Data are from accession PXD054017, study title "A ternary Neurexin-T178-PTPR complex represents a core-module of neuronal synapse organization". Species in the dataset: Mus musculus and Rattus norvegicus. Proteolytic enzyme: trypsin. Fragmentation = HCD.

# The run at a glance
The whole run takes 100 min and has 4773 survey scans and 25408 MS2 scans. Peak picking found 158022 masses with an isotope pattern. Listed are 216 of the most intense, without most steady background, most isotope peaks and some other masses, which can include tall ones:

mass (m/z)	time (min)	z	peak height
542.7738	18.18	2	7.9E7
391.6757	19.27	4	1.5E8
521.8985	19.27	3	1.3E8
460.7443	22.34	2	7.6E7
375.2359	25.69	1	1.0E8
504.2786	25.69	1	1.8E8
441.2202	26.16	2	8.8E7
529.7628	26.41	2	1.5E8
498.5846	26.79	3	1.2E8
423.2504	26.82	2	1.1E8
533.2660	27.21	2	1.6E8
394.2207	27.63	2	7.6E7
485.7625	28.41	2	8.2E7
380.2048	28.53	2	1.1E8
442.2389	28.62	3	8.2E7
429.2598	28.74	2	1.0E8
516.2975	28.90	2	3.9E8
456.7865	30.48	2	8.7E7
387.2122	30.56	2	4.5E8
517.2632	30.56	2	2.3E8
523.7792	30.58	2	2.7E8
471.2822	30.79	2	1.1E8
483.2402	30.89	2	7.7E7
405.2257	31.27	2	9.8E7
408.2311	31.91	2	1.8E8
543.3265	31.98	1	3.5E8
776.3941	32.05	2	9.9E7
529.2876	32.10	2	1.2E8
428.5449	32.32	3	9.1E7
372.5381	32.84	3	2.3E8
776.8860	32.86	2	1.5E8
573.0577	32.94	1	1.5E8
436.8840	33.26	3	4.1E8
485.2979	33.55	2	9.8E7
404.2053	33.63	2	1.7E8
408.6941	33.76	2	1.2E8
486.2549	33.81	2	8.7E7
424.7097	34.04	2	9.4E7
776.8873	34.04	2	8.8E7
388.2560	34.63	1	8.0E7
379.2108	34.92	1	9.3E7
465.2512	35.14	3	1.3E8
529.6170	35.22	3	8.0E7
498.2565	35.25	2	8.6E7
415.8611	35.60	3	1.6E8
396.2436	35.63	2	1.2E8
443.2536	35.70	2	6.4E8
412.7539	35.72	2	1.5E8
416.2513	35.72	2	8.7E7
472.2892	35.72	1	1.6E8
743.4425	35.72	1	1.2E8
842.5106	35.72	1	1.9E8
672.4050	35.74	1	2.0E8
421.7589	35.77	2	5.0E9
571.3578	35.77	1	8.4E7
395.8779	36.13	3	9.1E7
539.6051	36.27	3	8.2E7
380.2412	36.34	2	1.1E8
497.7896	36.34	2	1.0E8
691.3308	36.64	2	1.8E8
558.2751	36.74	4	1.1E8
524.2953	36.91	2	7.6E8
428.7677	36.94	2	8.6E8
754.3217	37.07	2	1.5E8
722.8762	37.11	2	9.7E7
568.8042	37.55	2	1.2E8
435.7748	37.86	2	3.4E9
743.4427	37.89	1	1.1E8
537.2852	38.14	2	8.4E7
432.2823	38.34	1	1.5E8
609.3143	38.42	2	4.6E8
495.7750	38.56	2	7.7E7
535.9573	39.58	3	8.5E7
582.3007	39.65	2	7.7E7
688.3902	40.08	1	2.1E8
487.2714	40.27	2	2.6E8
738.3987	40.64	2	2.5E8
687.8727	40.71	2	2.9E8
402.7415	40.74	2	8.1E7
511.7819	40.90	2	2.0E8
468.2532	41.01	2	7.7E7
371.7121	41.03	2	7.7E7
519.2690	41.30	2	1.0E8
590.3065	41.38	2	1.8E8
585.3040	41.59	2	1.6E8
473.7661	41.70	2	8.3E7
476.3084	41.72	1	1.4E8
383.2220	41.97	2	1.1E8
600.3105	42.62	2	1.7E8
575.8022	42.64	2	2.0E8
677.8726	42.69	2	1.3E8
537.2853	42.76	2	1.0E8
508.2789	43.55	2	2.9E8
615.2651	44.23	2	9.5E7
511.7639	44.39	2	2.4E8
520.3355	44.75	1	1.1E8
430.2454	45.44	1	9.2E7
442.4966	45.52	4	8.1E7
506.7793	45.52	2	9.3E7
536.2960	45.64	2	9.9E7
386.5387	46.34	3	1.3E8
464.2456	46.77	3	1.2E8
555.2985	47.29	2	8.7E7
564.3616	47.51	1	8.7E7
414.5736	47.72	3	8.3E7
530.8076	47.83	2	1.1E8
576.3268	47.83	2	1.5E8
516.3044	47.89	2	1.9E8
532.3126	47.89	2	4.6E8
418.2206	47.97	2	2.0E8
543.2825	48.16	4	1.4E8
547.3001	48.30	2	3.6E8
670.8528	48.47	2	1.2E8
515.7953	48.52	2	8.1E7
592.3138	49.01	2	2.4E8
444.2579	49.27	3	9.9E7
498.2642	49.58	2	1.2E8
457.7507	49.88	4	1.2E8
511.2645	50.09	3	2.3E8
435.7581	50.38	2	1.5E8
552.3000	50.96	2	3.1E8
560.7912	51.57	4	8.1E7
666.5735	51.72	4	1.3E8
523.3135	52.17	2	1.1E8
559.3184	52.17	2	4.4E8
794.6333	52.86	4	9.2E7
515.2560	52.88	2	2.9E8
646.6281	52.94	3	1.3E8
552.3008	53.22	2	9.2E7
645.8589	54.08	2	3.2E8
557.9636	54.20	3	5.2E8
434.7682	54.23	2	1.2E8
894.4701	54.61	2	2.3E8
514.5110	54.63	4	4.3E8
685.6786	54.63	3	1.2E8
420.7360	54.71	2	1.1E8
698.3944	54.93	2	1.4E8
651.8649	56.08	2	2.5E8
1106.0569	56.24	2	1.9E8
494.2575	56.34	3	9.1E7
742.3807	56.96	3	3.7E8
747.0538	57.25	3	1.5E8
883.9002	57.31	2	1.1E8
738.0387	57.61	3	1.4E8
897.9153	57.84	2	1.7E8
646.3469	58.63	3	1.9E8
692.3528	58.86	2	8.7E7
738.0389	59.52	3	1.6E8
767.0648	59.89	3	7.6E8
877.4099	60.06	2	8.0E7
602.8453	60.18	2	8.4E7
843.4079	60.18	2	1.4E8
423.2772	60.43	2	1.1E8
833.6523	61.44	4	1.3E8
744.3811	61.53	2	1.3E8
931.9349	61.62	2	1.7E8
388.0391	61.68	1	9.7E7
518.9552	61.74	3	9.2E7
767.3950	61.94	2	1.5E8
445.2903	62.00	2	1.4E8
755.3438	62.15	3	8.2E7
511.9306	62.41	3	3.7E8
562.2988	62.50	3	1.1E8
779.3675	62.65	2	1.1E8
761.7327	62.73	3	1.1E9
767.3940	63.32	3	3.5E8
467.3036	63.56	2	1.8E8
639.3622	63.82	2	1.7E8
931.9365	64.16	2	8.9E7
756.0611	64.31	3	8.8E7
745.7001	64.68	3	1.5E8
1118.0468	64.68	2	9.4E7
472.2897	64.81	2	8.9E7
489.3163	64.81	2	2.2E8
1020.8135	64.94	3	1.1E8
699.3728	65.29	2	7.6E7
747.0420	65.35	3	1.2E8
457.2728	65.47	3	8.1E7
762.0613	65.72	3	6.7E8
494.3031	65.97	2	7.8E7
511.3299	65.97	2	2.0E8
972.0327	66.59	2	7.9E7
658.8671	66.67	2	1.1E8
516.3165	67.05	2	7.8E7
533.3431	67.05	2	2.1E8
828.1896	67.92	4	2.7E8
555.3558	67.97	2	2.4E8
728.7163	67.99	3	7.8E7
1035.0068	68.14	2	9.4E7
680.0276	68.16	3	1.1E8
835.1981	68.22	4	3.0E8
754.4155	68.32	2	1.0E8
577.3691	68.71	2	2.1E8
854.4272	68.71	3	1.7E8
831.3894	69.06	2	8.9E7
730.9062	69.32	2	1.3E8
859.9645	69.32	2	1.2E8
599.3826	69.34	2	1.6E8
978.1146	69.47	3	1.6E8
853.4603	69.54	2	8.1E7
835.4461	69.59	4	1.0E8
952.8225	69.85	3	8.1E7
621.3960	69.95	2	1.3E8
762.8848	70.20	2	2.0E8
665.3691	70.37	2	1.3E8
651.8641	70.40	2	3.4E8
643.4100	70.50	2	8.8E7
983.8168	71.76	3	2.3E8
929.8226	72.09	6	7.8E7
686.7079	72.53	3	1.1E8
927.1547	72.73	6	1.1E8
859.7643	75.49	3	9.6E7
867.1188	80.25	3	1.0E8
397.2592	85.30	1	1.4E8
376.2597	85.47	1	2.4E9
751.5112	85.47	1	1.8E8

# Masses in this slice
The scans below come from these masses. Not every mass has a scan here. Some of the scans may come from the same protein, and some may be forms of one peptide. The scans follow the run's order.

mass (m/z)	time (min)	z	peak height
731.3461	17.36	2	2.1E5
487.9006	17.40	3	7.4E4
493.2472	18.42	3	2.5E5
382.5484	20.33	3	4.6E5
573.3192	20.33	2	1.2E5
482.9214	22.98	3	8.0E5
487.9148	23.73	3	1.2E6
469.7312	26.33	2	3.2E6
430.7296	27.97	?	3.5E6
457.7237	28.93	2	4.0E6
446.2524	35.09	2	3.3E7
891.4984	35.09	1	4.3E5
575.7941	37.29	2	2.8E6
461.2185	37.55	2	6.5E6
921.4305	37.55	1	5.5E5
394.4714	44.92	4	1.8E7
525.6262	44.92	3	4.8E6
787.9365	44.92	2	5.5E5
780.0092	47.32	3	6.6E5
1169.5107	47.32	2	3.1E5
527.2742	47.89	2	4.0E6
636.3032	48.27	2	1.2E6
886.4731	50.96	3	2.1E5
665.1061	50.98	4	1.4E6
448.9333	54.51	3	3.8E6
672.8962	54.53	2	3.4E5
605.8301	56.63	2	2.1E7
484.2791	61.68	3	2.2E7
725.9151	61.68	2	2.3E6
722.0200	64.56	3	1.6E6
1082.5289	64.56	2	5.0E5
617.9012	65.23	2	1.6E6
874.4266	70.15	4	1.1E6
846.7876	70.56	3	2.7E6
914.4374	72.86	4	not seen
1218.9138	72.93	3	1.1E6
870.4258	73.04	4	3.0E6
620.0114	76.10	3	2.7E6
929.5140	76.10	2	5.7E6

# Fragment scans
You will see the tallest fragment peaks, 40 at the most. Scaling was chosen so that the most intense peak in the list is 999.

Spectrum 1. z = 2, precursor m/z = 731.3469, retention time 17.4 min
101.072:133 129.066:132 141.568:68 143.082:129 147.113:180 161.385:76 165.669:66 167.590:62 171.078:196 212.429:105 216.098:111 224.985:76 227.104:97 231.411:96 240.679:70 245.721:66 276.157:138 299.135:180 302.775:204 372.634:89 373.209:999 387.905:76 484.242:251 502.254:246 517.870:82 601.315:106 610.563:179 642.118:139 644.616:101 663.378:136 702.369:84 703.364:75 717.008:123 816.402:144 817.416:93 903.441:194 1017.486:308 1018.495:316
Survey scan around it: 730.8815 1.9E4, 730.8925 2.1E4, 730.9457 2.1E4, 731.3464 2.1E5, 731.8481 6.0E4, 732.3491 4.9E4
Explained peaks: a2 (101.072), b2 (129.066), y1 (147.113), b3 (216.098), int. EP (227.104), y2 (276.157), b4-H2O (299.135), y3 (373.209), y4-H2O (484.242), y4 (502.254), y5 (601.315), y6 (702.369), y7 (816.402), y8 (903.441), y9 (1017.486), y9 isotope (1018.495)
Hits:
  GASTQNSNTVEPEK [99%]

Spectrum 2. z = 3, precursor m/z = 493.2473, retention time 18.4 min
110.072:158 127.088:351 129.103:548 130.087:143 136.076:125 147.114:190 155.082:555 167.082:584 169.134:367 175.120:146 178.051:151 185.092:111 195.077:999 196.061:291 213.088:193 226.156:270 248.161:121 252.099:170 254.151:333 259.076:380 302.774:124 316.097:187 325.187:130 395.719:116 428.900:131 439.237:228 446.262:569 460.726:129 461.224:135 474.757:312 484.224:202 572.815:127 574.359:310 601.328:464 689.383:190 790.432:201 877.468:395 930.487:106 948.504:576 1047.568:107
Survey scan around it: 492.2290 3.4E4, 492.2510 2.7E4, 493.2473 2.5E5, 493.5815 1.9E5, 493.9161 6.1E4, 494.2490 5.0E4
Explained peaks: int. GP-CO (127.088), y1-H2O (129.103), y1-NH3 (130.087), y1 (147.114), int. GP (155.082), b2-CH4SO (213.088), int. KP (226.156), y2 (248.161), int. GPV (254.151), b2-H2O (259.076), b3-H2O (316.097), int. GPVA (325.187), y7++ (395.719), y8++ (439.237), y4 (446.262), y9++ (474.757), y11++ (572.815), y5 (574.359), y12++ (601.328), y6 (689.383), y7 (790.432), y8 (877.468), y9-H2O (930.487), y9 (948.504), y10 (1047.568)
Hits:
  EM(ox)GPVASTDKPTTK [99%]

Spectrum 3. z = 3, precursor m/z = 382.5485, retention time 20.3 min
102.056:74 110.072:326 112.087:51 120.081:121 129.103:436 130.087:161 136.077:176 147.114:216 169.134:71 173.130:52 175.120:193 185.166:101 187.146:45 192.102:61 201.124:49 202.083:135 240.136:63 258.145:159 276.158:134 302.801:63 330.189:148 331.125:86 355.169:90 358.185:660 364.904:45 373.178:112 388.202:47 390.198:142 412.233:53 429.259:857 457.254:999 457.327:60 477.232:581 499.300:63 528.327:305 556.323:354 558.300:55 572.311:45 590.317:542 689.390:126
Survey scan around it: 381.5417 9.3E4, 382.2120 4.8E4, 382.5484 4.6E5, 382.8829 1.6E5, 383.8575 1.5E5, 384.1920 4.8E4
Explained peaks: immonium E (102.056), immonium R-NH3 (112.087), y1-H2O (129.103), y1-NH3 (130.087), y1 (147.114), int. LS-CO (173.130), int. LS (201.124), int. SN (202.083), y2-H2O (258.145), y2 (276.158), a4 (330.189), int. SNE (331.125), b4 (358.185), y3 (390.198), a5 (429.259), b5 (457.254), y4 (477.232), a6 (528.327), b6 (556.323), y5-H2O (572.311), y5 (590.317), y6 (689.390)
Hits:
  RGSGVVLSNEK [99%]

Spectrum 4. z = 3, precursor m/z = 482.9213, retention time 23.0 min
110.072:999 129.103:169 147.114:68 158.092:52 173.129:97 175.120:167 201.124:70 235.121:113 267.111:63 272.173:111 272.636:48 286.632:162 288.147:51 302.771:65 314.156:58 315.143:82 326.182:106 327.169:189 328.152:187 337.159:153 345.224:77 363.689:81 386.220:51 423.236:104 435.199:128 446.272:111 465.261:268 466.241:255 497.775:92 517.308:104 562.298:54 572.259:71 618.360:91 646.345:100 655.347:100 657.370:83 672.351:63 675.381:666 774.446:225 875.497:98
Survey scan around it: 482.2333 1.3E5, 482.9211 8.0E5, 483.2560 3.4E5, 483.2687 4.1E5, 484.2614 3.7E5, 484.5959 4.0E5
Explained peaks: immonium H (110.072), y1-NH3 (158.092), int. TV-CO (173.129), y1 (175.120), int. TV (201.124), b2 (235.121), int. EH (267.111), b5++ (286.632), b3-H2O (288.147), b6-H2O++ (328.152), b6++ (337.159), y3 (345.224), b4 (435.199), y4 (446.272), y10-H2O++ (497.775), y5 (517.308), y11-H2O++ (562.298), b5 (572.259), y6 (618.360), y13-H2O++ (646.345), y13++ (655.347), y7-H2O (657.370), y7 (675.381), y8 (774.446), y9 (875.497)
Hits:
  HPAEHTVGTATLGR [99%]

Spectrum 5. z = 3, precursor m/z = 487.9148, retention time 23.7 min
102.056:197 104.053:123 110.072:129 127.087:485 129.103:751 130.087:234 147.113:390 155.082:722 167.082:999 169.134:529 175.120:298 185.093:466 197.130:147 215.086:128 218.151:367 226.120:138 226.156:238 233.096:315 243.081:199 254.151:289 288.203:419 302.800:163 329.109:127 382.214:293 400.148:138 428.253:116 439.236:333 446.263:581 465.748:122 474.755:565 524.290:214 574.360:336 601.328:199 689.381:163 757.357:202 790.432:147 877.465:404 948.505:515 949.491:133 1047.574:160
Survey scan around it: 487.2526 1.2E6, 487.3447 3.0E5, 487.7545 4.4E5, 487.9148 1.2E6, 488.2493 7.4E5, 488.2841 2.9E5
Compared with scan 2, this peptide measures about 16.00 Da lighter. Recurring here: scan 2's y6, y7, y8, y8++, y9, y9++, y10 and y12++.
Explained peaks: a1 (102.056), immonium M (104.053), int. GP-CO (127.087), y1-H2O (129.103), y1-NH3 (130.087), y1 (147.113), int. GP (155.082), int. PV-CO (169.134), int. PV (197.130), int. KP (226.156), a2 (233.096), b2-H2O (243.081), int. GPV (254.151), y11+++ (382.214), y4-H2O (428.253), y8++ (439.236), y4 (446.263), y9-H2O++ (465.748), y9++ (474.755), y10++ (524.290), y5 (574.360), y12++ (601.328), y6 (689.381), y7 (790.432), y8 (877.465), y9 (948.505), y10 (1047.574)
Hits:
  EMGPVASTDKPTTK [99%]

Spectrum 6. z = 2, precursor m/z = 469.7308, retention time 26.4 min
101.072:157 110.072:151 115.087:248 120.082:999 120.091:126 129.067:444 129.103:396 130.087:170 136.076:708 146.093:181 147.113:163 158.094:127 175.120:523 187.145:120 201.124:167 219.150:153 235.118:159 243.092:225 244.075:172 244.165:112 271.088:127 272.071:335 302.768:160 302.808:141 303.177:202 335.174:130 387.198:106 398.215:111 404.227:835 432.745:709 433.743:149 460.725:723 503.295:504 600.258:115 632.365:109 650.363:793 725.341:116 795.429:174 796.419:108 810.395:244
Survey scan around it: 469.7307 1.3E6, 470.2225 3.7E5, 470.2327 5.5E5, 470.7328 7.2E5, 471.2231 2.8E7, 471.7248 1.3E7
Explained peaks: a1 (101.072), immonium F (120.082), y1-NH3 (158.094), y1 (175.120), int. VT (201.124), b2-H2O (271.088), b2-NH3 (272.071), y2 (303.177), y3-NH3 (387.198), y3 (404.227), precursor-H2O++ (460.725), y4 (503.295), y5 (650.363), y6 (810.395)
Hits:
  QC(cam)FVTQR [99%]

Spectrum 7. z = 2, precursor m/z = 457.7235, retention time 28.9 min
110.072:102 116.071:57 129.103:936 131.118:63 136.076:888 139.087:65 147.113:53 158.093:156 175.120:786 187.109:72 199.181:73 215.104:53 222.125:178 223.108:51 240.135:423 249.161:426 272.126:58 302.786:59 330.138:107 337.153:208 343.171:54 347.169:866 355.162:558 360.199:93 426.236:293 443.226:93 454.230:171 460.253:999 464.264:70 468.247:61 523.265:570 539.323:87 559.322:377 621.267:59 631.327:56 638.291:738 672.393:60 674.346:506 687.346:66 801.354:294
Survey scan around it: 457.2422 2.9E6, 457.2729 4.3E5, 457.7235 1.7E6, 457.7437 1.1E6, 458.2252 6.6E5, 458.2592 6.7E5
Explained peaks: immonium Y (136.076), y1-NH3 (158.093), y1 (175.120), a2 (249.161), y3-NH3 (343.171), y3 (360.199), y4 (523.265), y5-NH3 (621.267), y5 (638.291), y6 (801.354)
Hits:
  LYDYGQR [99%]

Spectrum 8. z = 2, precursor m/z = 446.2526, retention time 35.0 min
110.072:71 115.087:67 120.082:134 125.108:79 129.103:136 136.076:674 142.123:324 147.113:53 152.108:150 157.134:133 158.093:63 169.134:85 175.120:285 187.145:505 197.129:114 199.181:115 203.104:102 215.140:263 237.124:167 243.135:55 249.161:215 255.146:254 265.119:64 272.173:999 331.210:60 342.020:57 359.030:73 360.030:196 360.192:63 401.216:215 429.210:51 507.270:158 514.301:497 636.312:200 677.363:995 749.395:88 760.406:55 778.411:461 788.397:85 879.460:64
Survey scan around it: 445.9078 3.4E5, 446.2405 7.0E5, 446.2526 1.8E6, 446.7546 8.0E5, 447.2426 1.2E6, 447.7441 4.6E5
Explained peaks: immonium Y (136.076), y1-NH3 (158.093), y1 (175.120), a2 (187.145), b2-H2O (197.129), b2 (215.140), int. TY-CO (237.124), int. IE (243.135), y2-NH3 (255.146), int. TY (265.119), y2 (272.173), b3-H2O (360.192), y3 (401.216), y4 (514.301), y5 (677.363), y6-H2O (760.406), y6 (778.411)
Hits:
  LTYIEPR [99%]

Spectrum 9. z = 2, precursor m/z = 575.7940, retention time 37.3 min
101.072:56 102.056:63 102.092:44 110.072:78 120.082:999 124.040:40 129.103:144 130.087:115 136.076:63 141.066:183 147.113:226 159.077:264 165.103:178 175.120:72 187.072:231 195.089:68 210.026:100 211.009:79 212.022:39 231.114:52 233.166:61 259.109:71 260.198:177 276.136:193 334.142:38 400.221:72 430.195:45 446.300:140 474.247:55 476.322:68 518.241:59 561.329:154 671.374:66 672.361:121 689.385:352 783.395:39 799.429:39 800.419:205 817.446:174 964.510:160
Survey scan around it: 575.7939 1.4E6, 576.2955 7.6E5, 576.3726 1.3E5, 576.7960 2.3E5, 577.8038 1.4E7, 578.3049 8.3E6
Explained peaks: immonium Q (101.072), immonium E (102.056), immonium F (120.082), y1-H2O (129.103), y1-NH3 (130.087), y1 (147.113), a2 (159.077), b2 (187.072), y2 (260.198), int. FQ (276.136), b3 (334.142), y7-H2O++ (400.221), int. QDSV (430.195), y4 (446.300), y8-NH3++ (474.247), y5 (561.329), y6-H2O (671.374), y6-NH3 (672.361), y6 (689.385), y7-H2O (799.429), y7-NH3 (800.419), y7 (817.446), y8 (964.510)
Hits:
  GEFQQDSVLK [99%]

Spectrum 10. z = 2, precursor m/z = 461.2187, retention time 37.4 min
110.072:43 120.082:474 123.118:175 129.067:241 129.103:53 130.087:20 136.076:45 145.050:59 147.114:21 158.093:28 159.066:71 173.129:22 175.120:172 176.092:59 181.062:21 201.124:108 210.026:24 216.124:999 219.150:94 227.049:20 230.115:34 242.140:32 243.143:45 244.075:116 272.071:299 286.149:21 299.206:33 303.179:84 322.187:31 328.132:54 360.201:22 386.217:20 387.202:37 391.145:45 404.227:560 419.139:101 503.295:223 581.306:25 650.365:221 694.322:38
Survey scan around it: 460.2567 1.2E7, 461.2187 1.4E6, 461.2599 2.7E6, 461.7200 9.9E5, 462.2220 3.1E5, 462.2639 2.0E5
Compared with scan 6, this peptide measures about 17.02 Da lighter. The peaks in common include scan 6's y1, y2, y3, y4 and y5.
Explained peaks: immonium F (120.082), y1-NH3 (158.093), int. VT-CO (173.129), y1 (175.120), int. VT (201.124), int. TQ (230.115), y4-H2O++ (243.143), a2 (244.075), b2 (272.071), y2-NH3 (286.149), y2 (303.179), y3-H2O (386.217), y3-NH3 (387.202), a3 (391.145), y3 (404.227), b3 (419.139), y4 (503.295), y5 (650.365)
Hits:
  (pyro)-QC(cam)FVTQR [99%]

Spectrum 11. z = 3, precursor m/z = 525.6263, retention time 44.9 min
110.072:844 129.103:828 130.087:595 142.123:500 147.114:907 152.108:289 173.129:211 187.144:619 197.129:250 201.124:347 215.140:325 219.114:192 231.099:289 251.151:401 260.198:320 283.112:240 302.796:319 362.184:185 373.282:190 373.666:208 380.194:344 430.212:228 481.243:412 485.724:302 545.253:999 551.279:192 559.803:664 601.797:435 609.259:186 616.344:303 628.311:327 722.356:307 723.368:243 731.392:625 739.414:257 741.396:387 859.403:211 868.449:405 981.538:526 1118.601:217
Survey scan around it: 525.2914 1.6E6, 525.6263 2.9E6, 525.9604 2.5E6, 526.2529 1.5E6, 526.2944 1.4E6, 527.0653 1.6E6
Explained peaks: immonium H (110.072), y1-H2O (129.103), y1-NH3 (130.087), y1 (147.114), y3++ (187.144), b2-H2O (197.129), b2 (215.140), int. TE (231.099), int. LH (251.151), y2 (260.198), int. ELH-H2O (362.184), y3 (373.282), int. ELH (380.194), int. TELH (481.243), y9++ (559.803), b10++ (601.797), y10++ (616.344), y12++ (731.392), y6 (739.414), y7 (868.449), y8 (981.538), y9 (1118.601)
Hits:
  LTELHLEHNDLIK [99%]

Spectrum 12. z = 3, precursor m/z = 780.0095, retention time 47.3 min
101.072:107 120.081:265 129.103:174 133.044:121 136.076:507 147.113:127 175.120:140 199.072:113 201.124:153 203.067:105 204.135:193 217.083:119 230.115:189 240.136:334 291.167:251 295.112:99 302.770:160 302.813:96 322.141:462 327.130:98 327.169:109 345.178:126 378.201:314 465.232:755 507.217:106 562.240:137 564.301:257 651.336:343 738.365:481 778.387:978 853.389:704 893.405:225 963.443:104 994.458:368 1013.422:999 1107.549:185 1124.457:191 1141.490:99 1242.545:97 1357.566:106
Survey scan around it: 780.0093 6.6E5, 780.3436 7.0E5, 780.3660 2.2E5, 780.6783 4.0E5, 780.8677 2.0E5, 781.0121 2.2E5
Explained peaks: immonium Q (101.072), immonium F (120.081), y1-H2O (129.103), immonium C(cam) (133.044), y1 (147.113), int. DT-H2O (199.072), int. SL (201.124), int. SD (203.067), y2 (204.135), int. DT (217.083), int. TQ (230.115), b3-H2O (240.136), y3 (291.167), int. SSF (322.141), b4-H2O (327.169), b4 (345.178), y4 (378.201), y5 (465.232), y10++ (507.217), y11-H2O++ (562.240), y6 (564.301), y7 (651.336), y8 (738.365), y9 (853.389), b10-H2O (963.443), y10 (1013.422), y11-NH3 (1124.457), y11 (1141.490), y12 (1242.545), y13 (1357.566)
Hits:
  GSLSDSSSFLDTQC(cam)DSSVSSSGK [99%]

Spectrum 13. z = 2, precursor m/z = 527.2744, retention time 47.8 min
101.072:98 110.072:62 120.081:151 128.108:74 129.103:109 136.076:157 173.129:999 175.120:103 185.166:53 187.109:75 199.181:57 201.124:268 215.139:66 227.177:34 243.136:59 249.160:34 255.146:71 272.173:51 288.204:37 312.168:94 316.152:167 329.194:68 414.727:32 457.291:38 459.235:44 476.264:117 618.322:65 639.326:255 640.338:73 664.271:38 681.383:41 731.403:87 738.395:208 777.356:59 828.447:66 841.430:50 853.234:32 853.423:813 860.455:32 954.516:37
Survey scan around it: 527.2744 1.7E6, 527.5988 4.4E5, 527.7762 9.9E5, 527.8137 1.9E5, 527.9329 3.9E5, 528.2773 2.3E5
Explained peaks: immonium F (120.081), immonium Y (136.076), a2 (173.129), y1 (175.120), b2 (201.124), y2-NH3 (255.146), y2 (272.173), y3-NH3 (312.168), b3 (316.152), y3 (329.194), y4-NH3 (459.235), y4 (476.264), y5 (639.326), y6 (738.395), y7 (853.423)
Hits:
  TVDVYFGPR [99%]

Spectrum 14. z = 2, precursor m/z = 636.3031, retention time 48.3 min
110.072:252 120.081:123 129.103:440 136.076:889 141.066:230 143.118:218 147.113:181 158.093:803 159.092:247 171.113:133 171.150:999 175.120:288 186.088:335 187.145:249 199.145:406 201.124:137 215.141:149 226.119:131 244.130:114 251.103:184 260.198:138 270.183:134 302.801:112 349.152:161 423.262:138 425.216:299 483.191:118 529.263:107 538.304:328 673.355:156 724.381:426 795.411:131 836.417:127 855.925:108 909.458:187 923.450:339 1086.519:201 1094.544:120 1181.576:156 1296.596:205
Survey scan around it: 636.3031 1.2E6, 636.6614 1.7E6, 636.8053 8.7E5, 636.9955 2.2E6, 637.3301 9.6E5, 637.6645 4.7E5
Explained peaks: y1-H2O (129.103), immonium Y (136.076), y1 (147.113), a2 (158.093), b2 (186.088), y2 (260.198), b3 (349.152), y3 (423.262), y5 (673.355), y6 (836.417), y7 (923.450), y8 (1086.519)
Hits:
  NAYSYSYYLK [99%]

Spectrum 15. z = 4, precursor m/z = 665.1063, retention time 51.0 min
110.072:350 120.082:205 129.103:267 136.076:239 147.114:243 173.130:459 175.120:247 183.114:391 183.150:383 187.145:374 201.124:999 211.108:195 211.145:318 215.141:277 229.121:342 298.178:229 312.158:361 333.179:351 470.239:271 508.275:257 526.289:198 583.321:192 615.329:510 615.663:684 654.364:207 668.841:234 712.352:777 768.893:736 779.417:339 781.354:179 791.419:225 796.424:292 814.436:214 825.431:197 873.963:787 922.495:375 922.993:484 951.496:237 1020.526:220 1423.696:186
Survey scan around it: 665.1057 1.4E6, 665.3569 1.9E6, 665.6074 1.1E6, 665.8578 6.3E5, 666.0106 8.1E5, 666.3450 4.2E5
Explained peaks: immonium H (110.072), y1-H2O (129.103), y1 (147.114), int. PI-CO (183.150), int. TL-CO (187.145), a2 (201.124), b2-H2O (211.108), int. PI (211.145), int. TL (215.141), b2 (229.121), b3-H2O (312.158), y3 (333.179), y4 (470.239), b5-H2O (526.289), y5 (583.321), y17+++ (615.329), y17+++ isotope (615.663), y6 (654.364), y12++ (668.841), y13++ (712.352), y14++ (768.893), y7 (791.419), b8-H2O (796.424), b8 (814.436), y15++ (825.431), y16++ (873.963), y17++ (922.495), y17++ isotope (922.993), y9 (1020.526), y13 (1423.696)
Hits:
  EVTLTVNGPPIISSTQTQHALHGEK [99%]

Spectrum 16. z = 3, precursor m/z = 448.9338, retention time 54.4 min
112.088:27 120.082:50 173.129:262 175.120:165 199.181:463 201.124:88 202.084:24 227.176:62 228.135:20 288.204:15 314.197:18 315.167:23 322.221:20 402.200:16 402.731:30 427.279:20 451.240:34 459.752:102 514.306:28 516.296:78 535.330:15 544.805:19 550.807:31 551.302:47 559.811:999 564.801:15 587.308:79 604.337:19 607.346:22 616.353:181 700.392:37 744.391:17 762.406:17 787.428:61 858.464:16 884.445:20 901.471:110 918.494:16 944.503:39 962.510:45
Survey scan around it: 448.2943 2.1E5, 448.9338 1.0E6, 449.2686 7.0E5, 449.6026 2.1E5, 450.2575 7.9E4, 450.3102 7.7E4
Explained peaks: immonium R-NH3 (112.088), int. IS-CO (173.129), y1 (175.120), a2 (199.181), int. IS (201.124), int. NS (202.084), b2 (227.176), int. LN (228.135), y2-NH3 (314.197), int. SLN (315.167), int. SLNS (402.200), y6++ (402.731), y3-NH3 (427.279), y7-NH3++ (451.240), y7++ (459.752), y8++ (516.296), y9-H2O++ (550.807), y9-NH3++ (551.302), y9++ (559.811), y4-NH3 (587.308), y4 (604.337), y10-H2O++ (607.346), y10++ (616.353), y5-NH3 (700.392), y6-NH3 (787.428), y7 (918.494)
Hits:
  LISLNSLC(cam)LRR [99%]

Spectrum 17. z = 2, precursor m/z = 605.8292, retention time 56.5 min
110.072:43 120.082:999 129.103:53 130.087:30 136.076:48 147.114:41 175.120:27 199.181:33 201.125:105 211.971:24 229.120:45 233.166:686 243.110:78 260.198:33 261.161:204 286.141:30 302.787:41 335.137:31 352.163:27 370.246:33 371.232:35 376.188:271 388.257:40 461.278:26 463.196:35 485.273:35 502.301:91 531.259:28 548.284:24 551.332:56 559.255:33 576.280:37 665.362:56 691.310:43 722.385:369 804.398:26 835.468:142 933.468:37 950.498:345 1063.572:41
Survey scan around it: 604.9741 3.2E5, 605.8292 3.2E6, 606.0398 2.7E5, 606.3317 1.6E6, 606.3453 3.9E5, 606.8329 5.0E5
Explained peaks: immonium F (120.082), y1-H2O (129.103), y1-NH3 (130.087), immonium Y (136.076), y1 (147.114), int. LD-CO (201.125), int. LD (229.120), a2 (233.166), int. NQ (243.110), y2 (260.198), b2 (261.161), int. DIG (286.141), int. GYN (335.137), y3-H2O (370.246), y3-NH3 (371.232), b3 (376.188), y3 (388.257), int. GYNQ (463.196), y4-NH3 (485.273), y4 (502.301), y5 (665.362), y6 (722.385), y7 (835.468), y8-NH3 (933.468), y8 (950.498)
Hits:
  FLDIGYNQLK [99%]

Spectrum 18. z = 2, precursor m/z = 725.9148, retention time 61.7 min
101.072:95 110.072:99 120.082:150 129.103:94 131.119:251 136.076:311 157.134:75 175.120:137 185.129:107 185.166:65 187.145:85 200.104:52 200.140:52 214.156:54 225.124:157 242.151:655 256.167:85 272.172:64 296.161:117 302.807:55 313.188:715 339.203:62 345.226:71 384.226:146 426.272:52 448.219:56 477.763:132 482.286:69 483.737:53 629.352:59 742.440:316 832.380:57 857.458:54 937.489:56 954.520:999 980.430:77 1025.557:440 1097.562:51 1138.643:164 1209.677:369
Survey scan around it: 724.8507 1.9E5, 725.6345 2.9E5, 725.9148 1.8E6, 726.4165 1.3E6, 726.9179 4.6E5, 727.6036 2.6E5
Explained peaks: immonium Q (101.072), immonium H (110.072), immonium F (120.082), int. AL-CO (157.134), y1 (175.120), int. AL (185.129), int. QA (200.104), a2 (214.156), b2-NH3 (225.124), b2 (242.151), int. ALA (256.167), b3-NH3 (296.161), b3 (313.188), y3 (345.226), int. QALA (384.226), b4 (426.272), y8++ (477.763), y4 (482.286), y5 (629.352), y6 (742.440), y8-NH3 (937.489), y8 (954.520), y9 (1025.557), y10 (1138.643), y11 (1209.677)
Hits:
  LQALAPDLFHGLR [99%]

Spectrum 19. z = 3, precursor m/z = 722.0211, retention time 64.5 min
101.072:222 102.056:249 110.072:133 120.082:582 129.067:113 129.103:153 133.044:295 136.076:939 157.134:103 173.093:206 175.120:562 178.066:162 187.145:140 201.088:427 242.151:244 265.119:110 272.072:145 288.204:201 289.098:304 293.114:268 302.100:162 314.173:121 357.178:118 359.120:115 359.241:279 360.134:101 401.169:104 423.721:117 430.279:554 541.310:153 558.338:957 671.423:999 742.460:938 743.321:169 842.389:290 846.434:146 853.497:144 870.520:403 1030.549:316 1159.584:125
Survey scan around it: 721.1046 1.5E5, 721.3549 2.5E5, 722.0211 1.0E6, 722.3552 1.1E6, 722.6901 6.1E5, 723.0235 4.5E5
Explained peaks: immonium Q (101.072), immonium E (102.056), immonium C(cam) (133.044), immonium Y (136.076), a2 (173.093), y1 (175.120), b2 (201.088), int. LQ (242.151), int. YE-CO (265.119), y2 (288.204), int. C(cam)Q (289.098), int. YE (293.114), int. DDA (302.100), b3 (314.173), int. LQD (357.178), int. QDD (359.120), y3 (359.241), int. C(cam)QA (360.134), int. DDAV (401.169), y4 (430.279), y5-NH3 (541.310), y5 (558.338), y6 (671.423), y7 (742.460), b7 (743.321), b8 (842.389), y8-NH3 (853.497), y8 (870.520), y9 (1030.549), y10 (1159.584)
Hits:
  AELQDDAVYEC(cam)QAIQAAIR [99%]

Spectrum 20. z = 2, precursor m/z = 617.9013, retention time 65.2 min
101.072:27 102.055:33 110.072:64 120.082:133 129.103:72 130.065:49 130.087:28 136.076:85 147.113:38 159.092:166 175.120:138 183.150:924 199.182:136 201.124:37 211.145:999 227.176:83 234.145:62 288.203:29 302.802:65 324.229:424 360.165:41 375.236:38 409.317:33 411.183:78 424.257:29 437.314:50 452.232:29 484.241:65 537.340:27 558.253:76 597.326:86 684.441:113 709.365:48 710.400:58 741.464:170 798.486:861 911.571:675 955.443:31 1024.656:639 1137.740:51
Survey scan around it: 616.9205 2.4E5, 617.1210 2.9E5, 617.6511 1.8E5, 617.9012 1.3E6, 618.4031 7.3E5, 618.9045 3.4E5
Explained peaks: y1 (175.120), a2 (183.150), int. II-CO (199.182), int. IS (201.124), b2 (211.145), int. II (227.176), y2 (288.203), b3 (324.229), y3 (375.236), a4 (409.317), b4 (437.314), y6 (684.441), y7 (741.464), y8 (798.486), y9 (911.571), y10 (1024.656), y11 (1137.740)
Hits:
  PIILGGPVISLR [99%]

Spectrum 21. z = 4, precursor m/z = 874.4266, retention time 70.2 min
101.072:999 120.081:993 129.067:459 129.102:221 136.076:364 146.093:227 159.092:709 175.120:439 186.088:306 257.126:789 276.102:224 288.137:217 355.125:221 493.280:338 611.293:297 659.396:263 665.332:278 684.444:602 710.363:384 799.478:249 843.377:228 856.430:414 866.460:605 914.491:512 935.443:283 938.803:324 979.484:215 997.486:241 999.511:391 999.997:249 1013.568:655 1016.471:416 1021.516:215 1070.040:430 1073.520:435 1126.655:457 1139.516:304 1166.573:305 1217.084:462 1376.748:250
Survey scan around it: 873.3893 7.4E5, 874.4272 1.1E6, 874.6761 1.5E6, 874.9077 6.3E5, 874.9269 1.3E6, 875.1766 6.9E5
Explained peaks: a2 (101.072), immonium F (120.081), b2 (129.067), y1-H2O (129.102), immonium Y (136.076), immonium W (159.092), b3 (257.126), y4 (493.280), y6 (665.332), y9 (979.484), y25+++ (997.486), y17++ (1016.471), y10 (1139.516)
Hits:
  AGQFTGLM(ox)QLTWLYLDHNHIC(cam)SVQGDAFQK [90%]

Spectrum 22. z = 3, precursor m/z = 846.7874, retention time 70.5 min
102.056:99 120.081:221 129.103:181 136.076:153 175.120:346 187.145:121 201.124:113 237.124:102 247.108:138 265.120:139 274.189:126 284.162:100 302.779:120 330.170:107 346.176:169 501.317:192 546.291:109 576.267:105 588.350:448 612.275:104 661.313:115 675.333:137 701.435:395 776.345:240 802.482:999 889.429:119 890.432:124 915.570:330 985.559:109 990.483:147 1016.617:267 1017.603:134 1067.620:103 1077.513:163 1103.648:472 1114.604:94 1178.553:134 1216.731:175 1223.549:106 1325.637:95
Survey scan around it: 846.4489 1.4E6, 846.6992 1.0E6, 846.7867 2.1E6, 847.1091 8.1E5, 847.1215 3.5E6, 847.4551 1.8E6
Explained peaks: immonium E (102.056), immonium Y (136.076), y1 (175.120), int. TV (201.124), a2 (237.124), b2-H2O (247.108), b2 (265.120), y2 (274.189), int. TVE (330.170), b3-H2O (346.176), y4 (501.317), b5-H2O (576.267), y5 (588.350), b6-H2O (675.333), y6 (701.435), y7 (802.482), b8-H2O (890.432), y8 (915.570), y9 (1016.617), y10 (1103.648), y11 (1216.731), b11 (1223.549)
Hits:
  YTVETVNTEEGVISTLTISNIVR [99%]

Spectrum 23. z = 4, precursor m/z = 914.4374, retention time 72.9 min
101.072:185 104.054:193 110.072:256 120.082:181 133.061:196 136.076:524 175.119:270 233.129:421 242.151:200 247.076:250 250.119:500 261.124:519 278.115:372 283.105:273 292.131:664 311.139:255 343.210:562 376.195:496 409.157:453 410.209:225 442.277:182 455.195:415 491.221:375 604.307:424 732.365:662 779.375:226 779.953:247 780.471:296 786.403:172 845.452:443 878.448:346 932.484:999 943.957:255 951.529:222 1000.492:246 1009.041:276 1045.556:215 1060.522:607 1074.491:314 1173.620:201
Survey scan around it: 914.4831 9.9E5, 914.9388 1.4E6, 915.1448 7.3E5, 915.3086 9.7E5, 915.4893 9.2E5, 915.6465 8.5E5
Explained peaks: immonium Q (101.072), immonium M (104.054), immonium H (110.072), immonium F (120.082), immonium Y (136.076), y1 (175.119), int. PY-CO (233.129), int. LQ (242.151), b2 (247.076), int. PY (261.124), y3 (376.195), y4 (491.221), y5 (604.307), y6 (732.365), y7 (845.452), y8 (932.484), y10 (1173.620)
Hits:
  MDLSGNEIEYMEPHVFETVPYLQSLQLDSNR [90%]

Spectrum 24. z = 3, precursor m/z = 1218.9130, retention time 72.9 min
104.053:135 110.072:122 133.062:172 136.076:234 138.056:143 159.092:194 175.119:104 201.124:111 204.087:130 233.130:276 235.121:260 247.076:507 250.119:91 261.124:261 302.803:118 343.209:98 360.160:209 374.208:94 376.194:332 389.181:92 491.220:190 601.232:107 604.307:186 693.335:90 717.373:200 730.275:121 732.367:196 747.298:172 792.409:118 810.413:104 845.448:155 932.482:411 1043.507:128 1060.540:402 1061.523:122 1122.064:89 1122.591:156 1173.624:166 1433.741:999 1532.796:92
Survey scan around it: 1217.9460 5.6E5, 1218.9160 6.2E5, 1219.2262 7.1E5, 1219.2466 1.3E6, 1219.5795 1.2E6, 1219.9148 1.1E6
The same neutral mass as scan 23, in a different charge state and at about the same time. Recurring here: scan 23's y1, y3, y4, y5, y6, y7, y8 and y10.
Explained peaks: immonium M (104.053), immonium H (110.072), immonium Y (136.076), y1 (175.119), int. LS (201.124), int. PY-CO (233.130), int. PH (235.121), b2 (247.076), int. PY (261.124), b3 (360.160), int. PYL (374.208), y3 (376.194), y4 (491.220), b6-NH3 (601.232), y5 (604.307), y12++ (717.373), b7-NH3 (730.275), y6 (732.367), b7 (747.298), y7 (845.448), y8 (932.482), y9-NH3 (1043.507), y9 (1060.540), y10 (1173.624), y12 (1433.741), y13 (1532.796)
Hits:
  MDLSGNEIEYMEPHVFETVPYLQSLQLDSNR [99%]

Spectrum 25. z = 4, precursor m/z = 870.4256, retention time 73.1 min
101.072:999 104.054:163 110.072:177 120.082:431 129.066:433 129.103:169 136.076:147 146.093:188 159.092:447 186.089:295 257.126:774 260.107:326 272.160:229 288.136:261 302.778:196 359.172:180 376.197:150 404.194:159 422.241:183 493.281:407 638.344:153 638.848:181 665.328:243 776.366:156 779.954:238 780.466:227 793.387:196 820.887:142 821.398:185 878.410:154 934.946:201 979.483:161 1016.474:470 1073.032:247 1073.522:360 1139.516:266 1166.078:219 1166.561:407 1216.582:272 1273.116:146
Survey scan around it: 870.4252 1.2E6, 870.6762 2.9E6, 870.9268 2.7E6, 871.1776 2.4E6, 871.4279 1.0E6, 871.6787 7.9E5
Against scan 21, this peptide measures about 16.00 Da lighter. Shared peaks include scan 21's b2, b3, y4, y6, y9, y10 and y17++.
Explained peaks: a2 (101.072), immonium M (104.054), immonium H (110.072), immonium F (120.082), b2 (129.066), y1-H2O (129.103), immonium Y (136.076), immonium W (159.092), int. GQ (186.089), b3 (257.126), int. MQ (260.107), int. TGL (272.160), int. TW (288.136), a4 (376.197), b4 (404.194), y3 (422.241), y4 (493.281), y6 (665.328), y7-NH3 (776.366), y7 (793.387), y14++ (820.887), y16++ (934.946), y9 (979.483), y17++ (1016.474), y10 (1139.516), y20++ (1216.582), y21++ (1273.116)
Hits:
  AGQFTGLMQLTWLYLDHNHIC(cam)SVQGDAFQK [99%]

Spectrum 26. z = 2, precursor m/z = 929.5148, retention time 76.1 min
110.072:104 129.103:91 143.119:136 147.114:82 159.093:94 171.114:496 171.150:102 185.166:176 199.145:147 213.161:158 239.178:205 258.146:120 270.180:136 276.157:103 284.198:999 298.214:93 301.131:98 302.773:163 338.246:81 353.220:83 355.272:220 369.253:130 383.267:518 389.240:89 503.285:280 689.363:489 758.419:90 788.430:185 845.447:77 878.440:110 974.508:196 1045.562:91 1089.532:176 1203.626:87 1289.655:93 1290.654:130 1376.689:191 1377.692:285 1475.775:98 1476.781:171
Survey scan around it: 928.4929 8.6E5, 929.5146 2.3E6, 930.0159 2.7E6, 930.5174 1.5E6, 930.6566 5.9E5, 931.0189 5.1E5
Explained peaks: y1-H2O (129.103), a2 (143.119), y1 (147.114), immonium W (159.093), b2 (171.114), int. VV-CO (171.150), int. IV-CO (185.166), int. VV (199.145), int. IV (213.161), y2-H2O (258.146), y2 (276.157), b3 (284.198), int. WN (301.131), a4 (355.272), b4 (383.267), y3 (389.240), y4 (503.285), y5 (689.363), y6 (788.430), y7 (974.508), y8 (1089.532), y10 (1289.655), y10 isotope (1290.654), y11 (1376.689), y11 isotope (1377.692)
Hits:
  VAIVVSSLDWVWNLEK [99%]

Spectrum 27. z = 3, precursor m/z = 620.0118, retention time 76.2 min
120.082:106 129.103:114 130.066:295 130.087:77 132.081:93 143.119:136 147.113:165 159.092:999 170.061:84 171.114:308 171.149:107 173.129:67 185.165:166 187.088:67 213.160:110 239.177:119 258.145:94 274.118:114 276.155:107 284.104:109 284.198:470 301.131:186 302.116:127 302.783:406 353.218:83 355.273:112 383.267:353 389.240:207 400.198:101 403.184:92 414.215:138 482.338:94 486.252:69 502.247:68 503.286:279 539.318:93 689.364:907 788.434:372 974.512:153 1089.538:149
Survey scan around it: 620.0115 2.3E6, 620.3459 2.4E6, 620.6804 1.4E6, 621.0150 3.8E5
The same neutral mass as scan 26, in a different charge state and at about the same time. Shared peaks include that scan's y1, y2, y3, y4, y5, y6, y7 and y8.
Explained peaks: y1-H2O (129.103), y2-NH3++ (130.066), y1-NH3 (130.087), a2 (143.119), y1 (147.113), immonium W (159.092), b2 (171.114), int. IV-CO (185.165), int. IV (213.160), y2-H2O (258.145), int. DW-CO (274.118), y2 (276.155), b3 (284.198), int. WN (301.131), int. DW (302.116), a4 (355.273), b4 (383.267), y3 (389.240), int. VWN (400.198), int. SSLD (403.184), int. WNL (414.215), b5 (482.338), y4-NH3 (486.252), y4 (503.286), y5 (689.364), y6 (788.434), y7 (974.512), y8 (1089.538)
Hits:
  VAIVVSSLDWVWNLEK [99%]

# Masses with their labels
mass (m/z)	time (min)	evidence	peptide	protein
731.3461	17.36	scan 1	GASTQNSNTVEPEK	Ptprt
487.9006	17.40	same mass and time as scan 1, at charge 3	GASTQNSNTVEPEK	Ptprt
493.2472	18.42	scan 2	EM(ox)GPVASTDKPTTK	Ptprt
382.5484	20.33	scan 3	RGSGVVLSNEK	Kirrel3
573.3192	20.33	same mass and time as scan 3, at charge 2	RGSGVVLSNEK	Kirrel3
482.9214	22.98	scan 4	HPAEHTVGTATLGR	Ptprt
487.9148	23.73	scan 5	EMGPVASTDKPTTK	Ptprt
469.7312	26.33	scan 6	QC(cam)FVTQR	Lrrtm1
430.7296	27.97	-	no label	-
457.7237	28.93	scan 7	LYDYGQR	Kirrel3
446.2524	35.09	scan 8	LTYIEPR	Lrrtm1
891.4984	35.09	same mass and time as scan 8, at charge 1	LTYIEPR	Lrrtm1
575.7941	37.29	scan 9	GEFQQDSVLK	Kirrel3
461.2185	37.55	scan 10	(pyro)-QC(cam)FVTQR	Lrrtm1
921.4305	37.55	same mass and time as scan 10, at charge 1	(pyro)-QC(cam)FVTQR	Lrrtm1
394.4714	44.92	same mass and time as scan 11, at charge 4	LTELHLEHNDLIK	Lrrtm1
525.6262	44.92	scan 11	LTELHLEHNDLIK	Lrrtm1
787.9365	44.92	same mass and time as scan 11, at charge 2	LTELHLEHNDLIK	Lrrtm1
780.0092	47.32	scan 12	GSLSDSSSFLDTQC(cam)DSSVSSSGK	Kirrel3
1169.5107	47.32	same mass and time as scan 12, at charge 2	GSLSDSSSFLDTQC(cam)DSSVSSSGK	Kirrel3
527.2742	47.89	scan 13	TVDVYFGPR	Kirrel3
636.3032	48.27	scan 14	NAYSYSYYLK	Ptprt
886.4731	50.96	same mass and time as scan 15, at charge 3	EVTLTVNGPPIISSTQTQHALHGEK	Kirrel3
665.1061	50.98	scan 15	EVTLTVNGPPIISSTQTQHALHGEK	Kirrel3
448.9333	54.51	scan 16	LISLNSLC(cam)LRR	Lrrtm1
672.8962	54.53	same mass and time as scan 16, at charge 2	LISLNSLC(cam)LRR	Lrrtm1
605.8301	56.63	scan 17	FLDIGYNQLK	Lrrtm1
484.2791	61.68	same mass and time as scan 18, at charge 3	LQALAPDLFHGLR	Lrrtm1
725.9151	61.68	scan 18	LQALAPDLFHGLR	Lrrtm1
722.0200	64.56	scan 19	AELQDDAVYEC(cam)QAIQAAIR	Kirrel3
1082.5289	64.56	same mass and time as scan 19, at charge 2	AELQDDAVYEC(cam)QAIQAAIR	Kirrel3
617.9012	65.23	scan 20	PIILGGPVISLR	Kirrel3
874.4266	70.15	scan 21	AGQFTGLM(ox)QLTWLYLDHNHIC(cam)SVQGDAFQK	Lrrtm1
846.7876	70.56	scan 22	YTVETVNTEEGVISTLTISNIVR	Kirrel3
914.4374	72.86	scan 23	MDLSGNEIEYMEPHVFETVPYLQSLQLDSNR	Lrrtm1
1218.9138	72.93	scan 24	MDLSGNEIEYMEPHVFETVPYLQSLQLDSNR	Lrrtm1
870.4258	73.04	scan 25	AGQFTGLMQLTWLYLDHNHIC(cam)SVQGDAFQK	Lrrtm1
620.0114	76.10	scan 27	VAIVVSSLDWVWNLEK	Lrrtm1
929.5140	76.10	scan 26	VAIVVSSLDWVWNLEK	Lrrtm1

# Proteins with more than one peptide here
- Scans 1, 2, 4, 5 and 14: 4 peptides of protein-tyrosine-phosphatase (Ptprt, A0ABK0M3K7, Rattus norvegicus). These scans cover residues 749-762, 796-805, 820-833 and 1017-1030 of its 1483 residues.
- Scans 3, 7, 9, 12, 13, 15, 19, 20 and 22: 9 peptides of Kin of IRRE-like protein 3 (Kirrel3, Q8BR86, Mus musculus). These scans cover residues 117-135, 150-161, 328-336, 371-381, 411-435, 468-490, 606-615, 688-694 and 714-736 of its 778 residues.
- Scans 6, 8, 10, 11, 16, 17, 18, 21, 23, 24, 25, 26 and 27: 9 peptides of Leucine-rich repeat transmembrane neuronal protein 1 (Lrrtm1, D4A6D8, Rattus norvegicus). These scans cover residues 82-111, 149-161, 189-198, 211-223, 232-242, 245-298 and 463-469 of its 523 residues.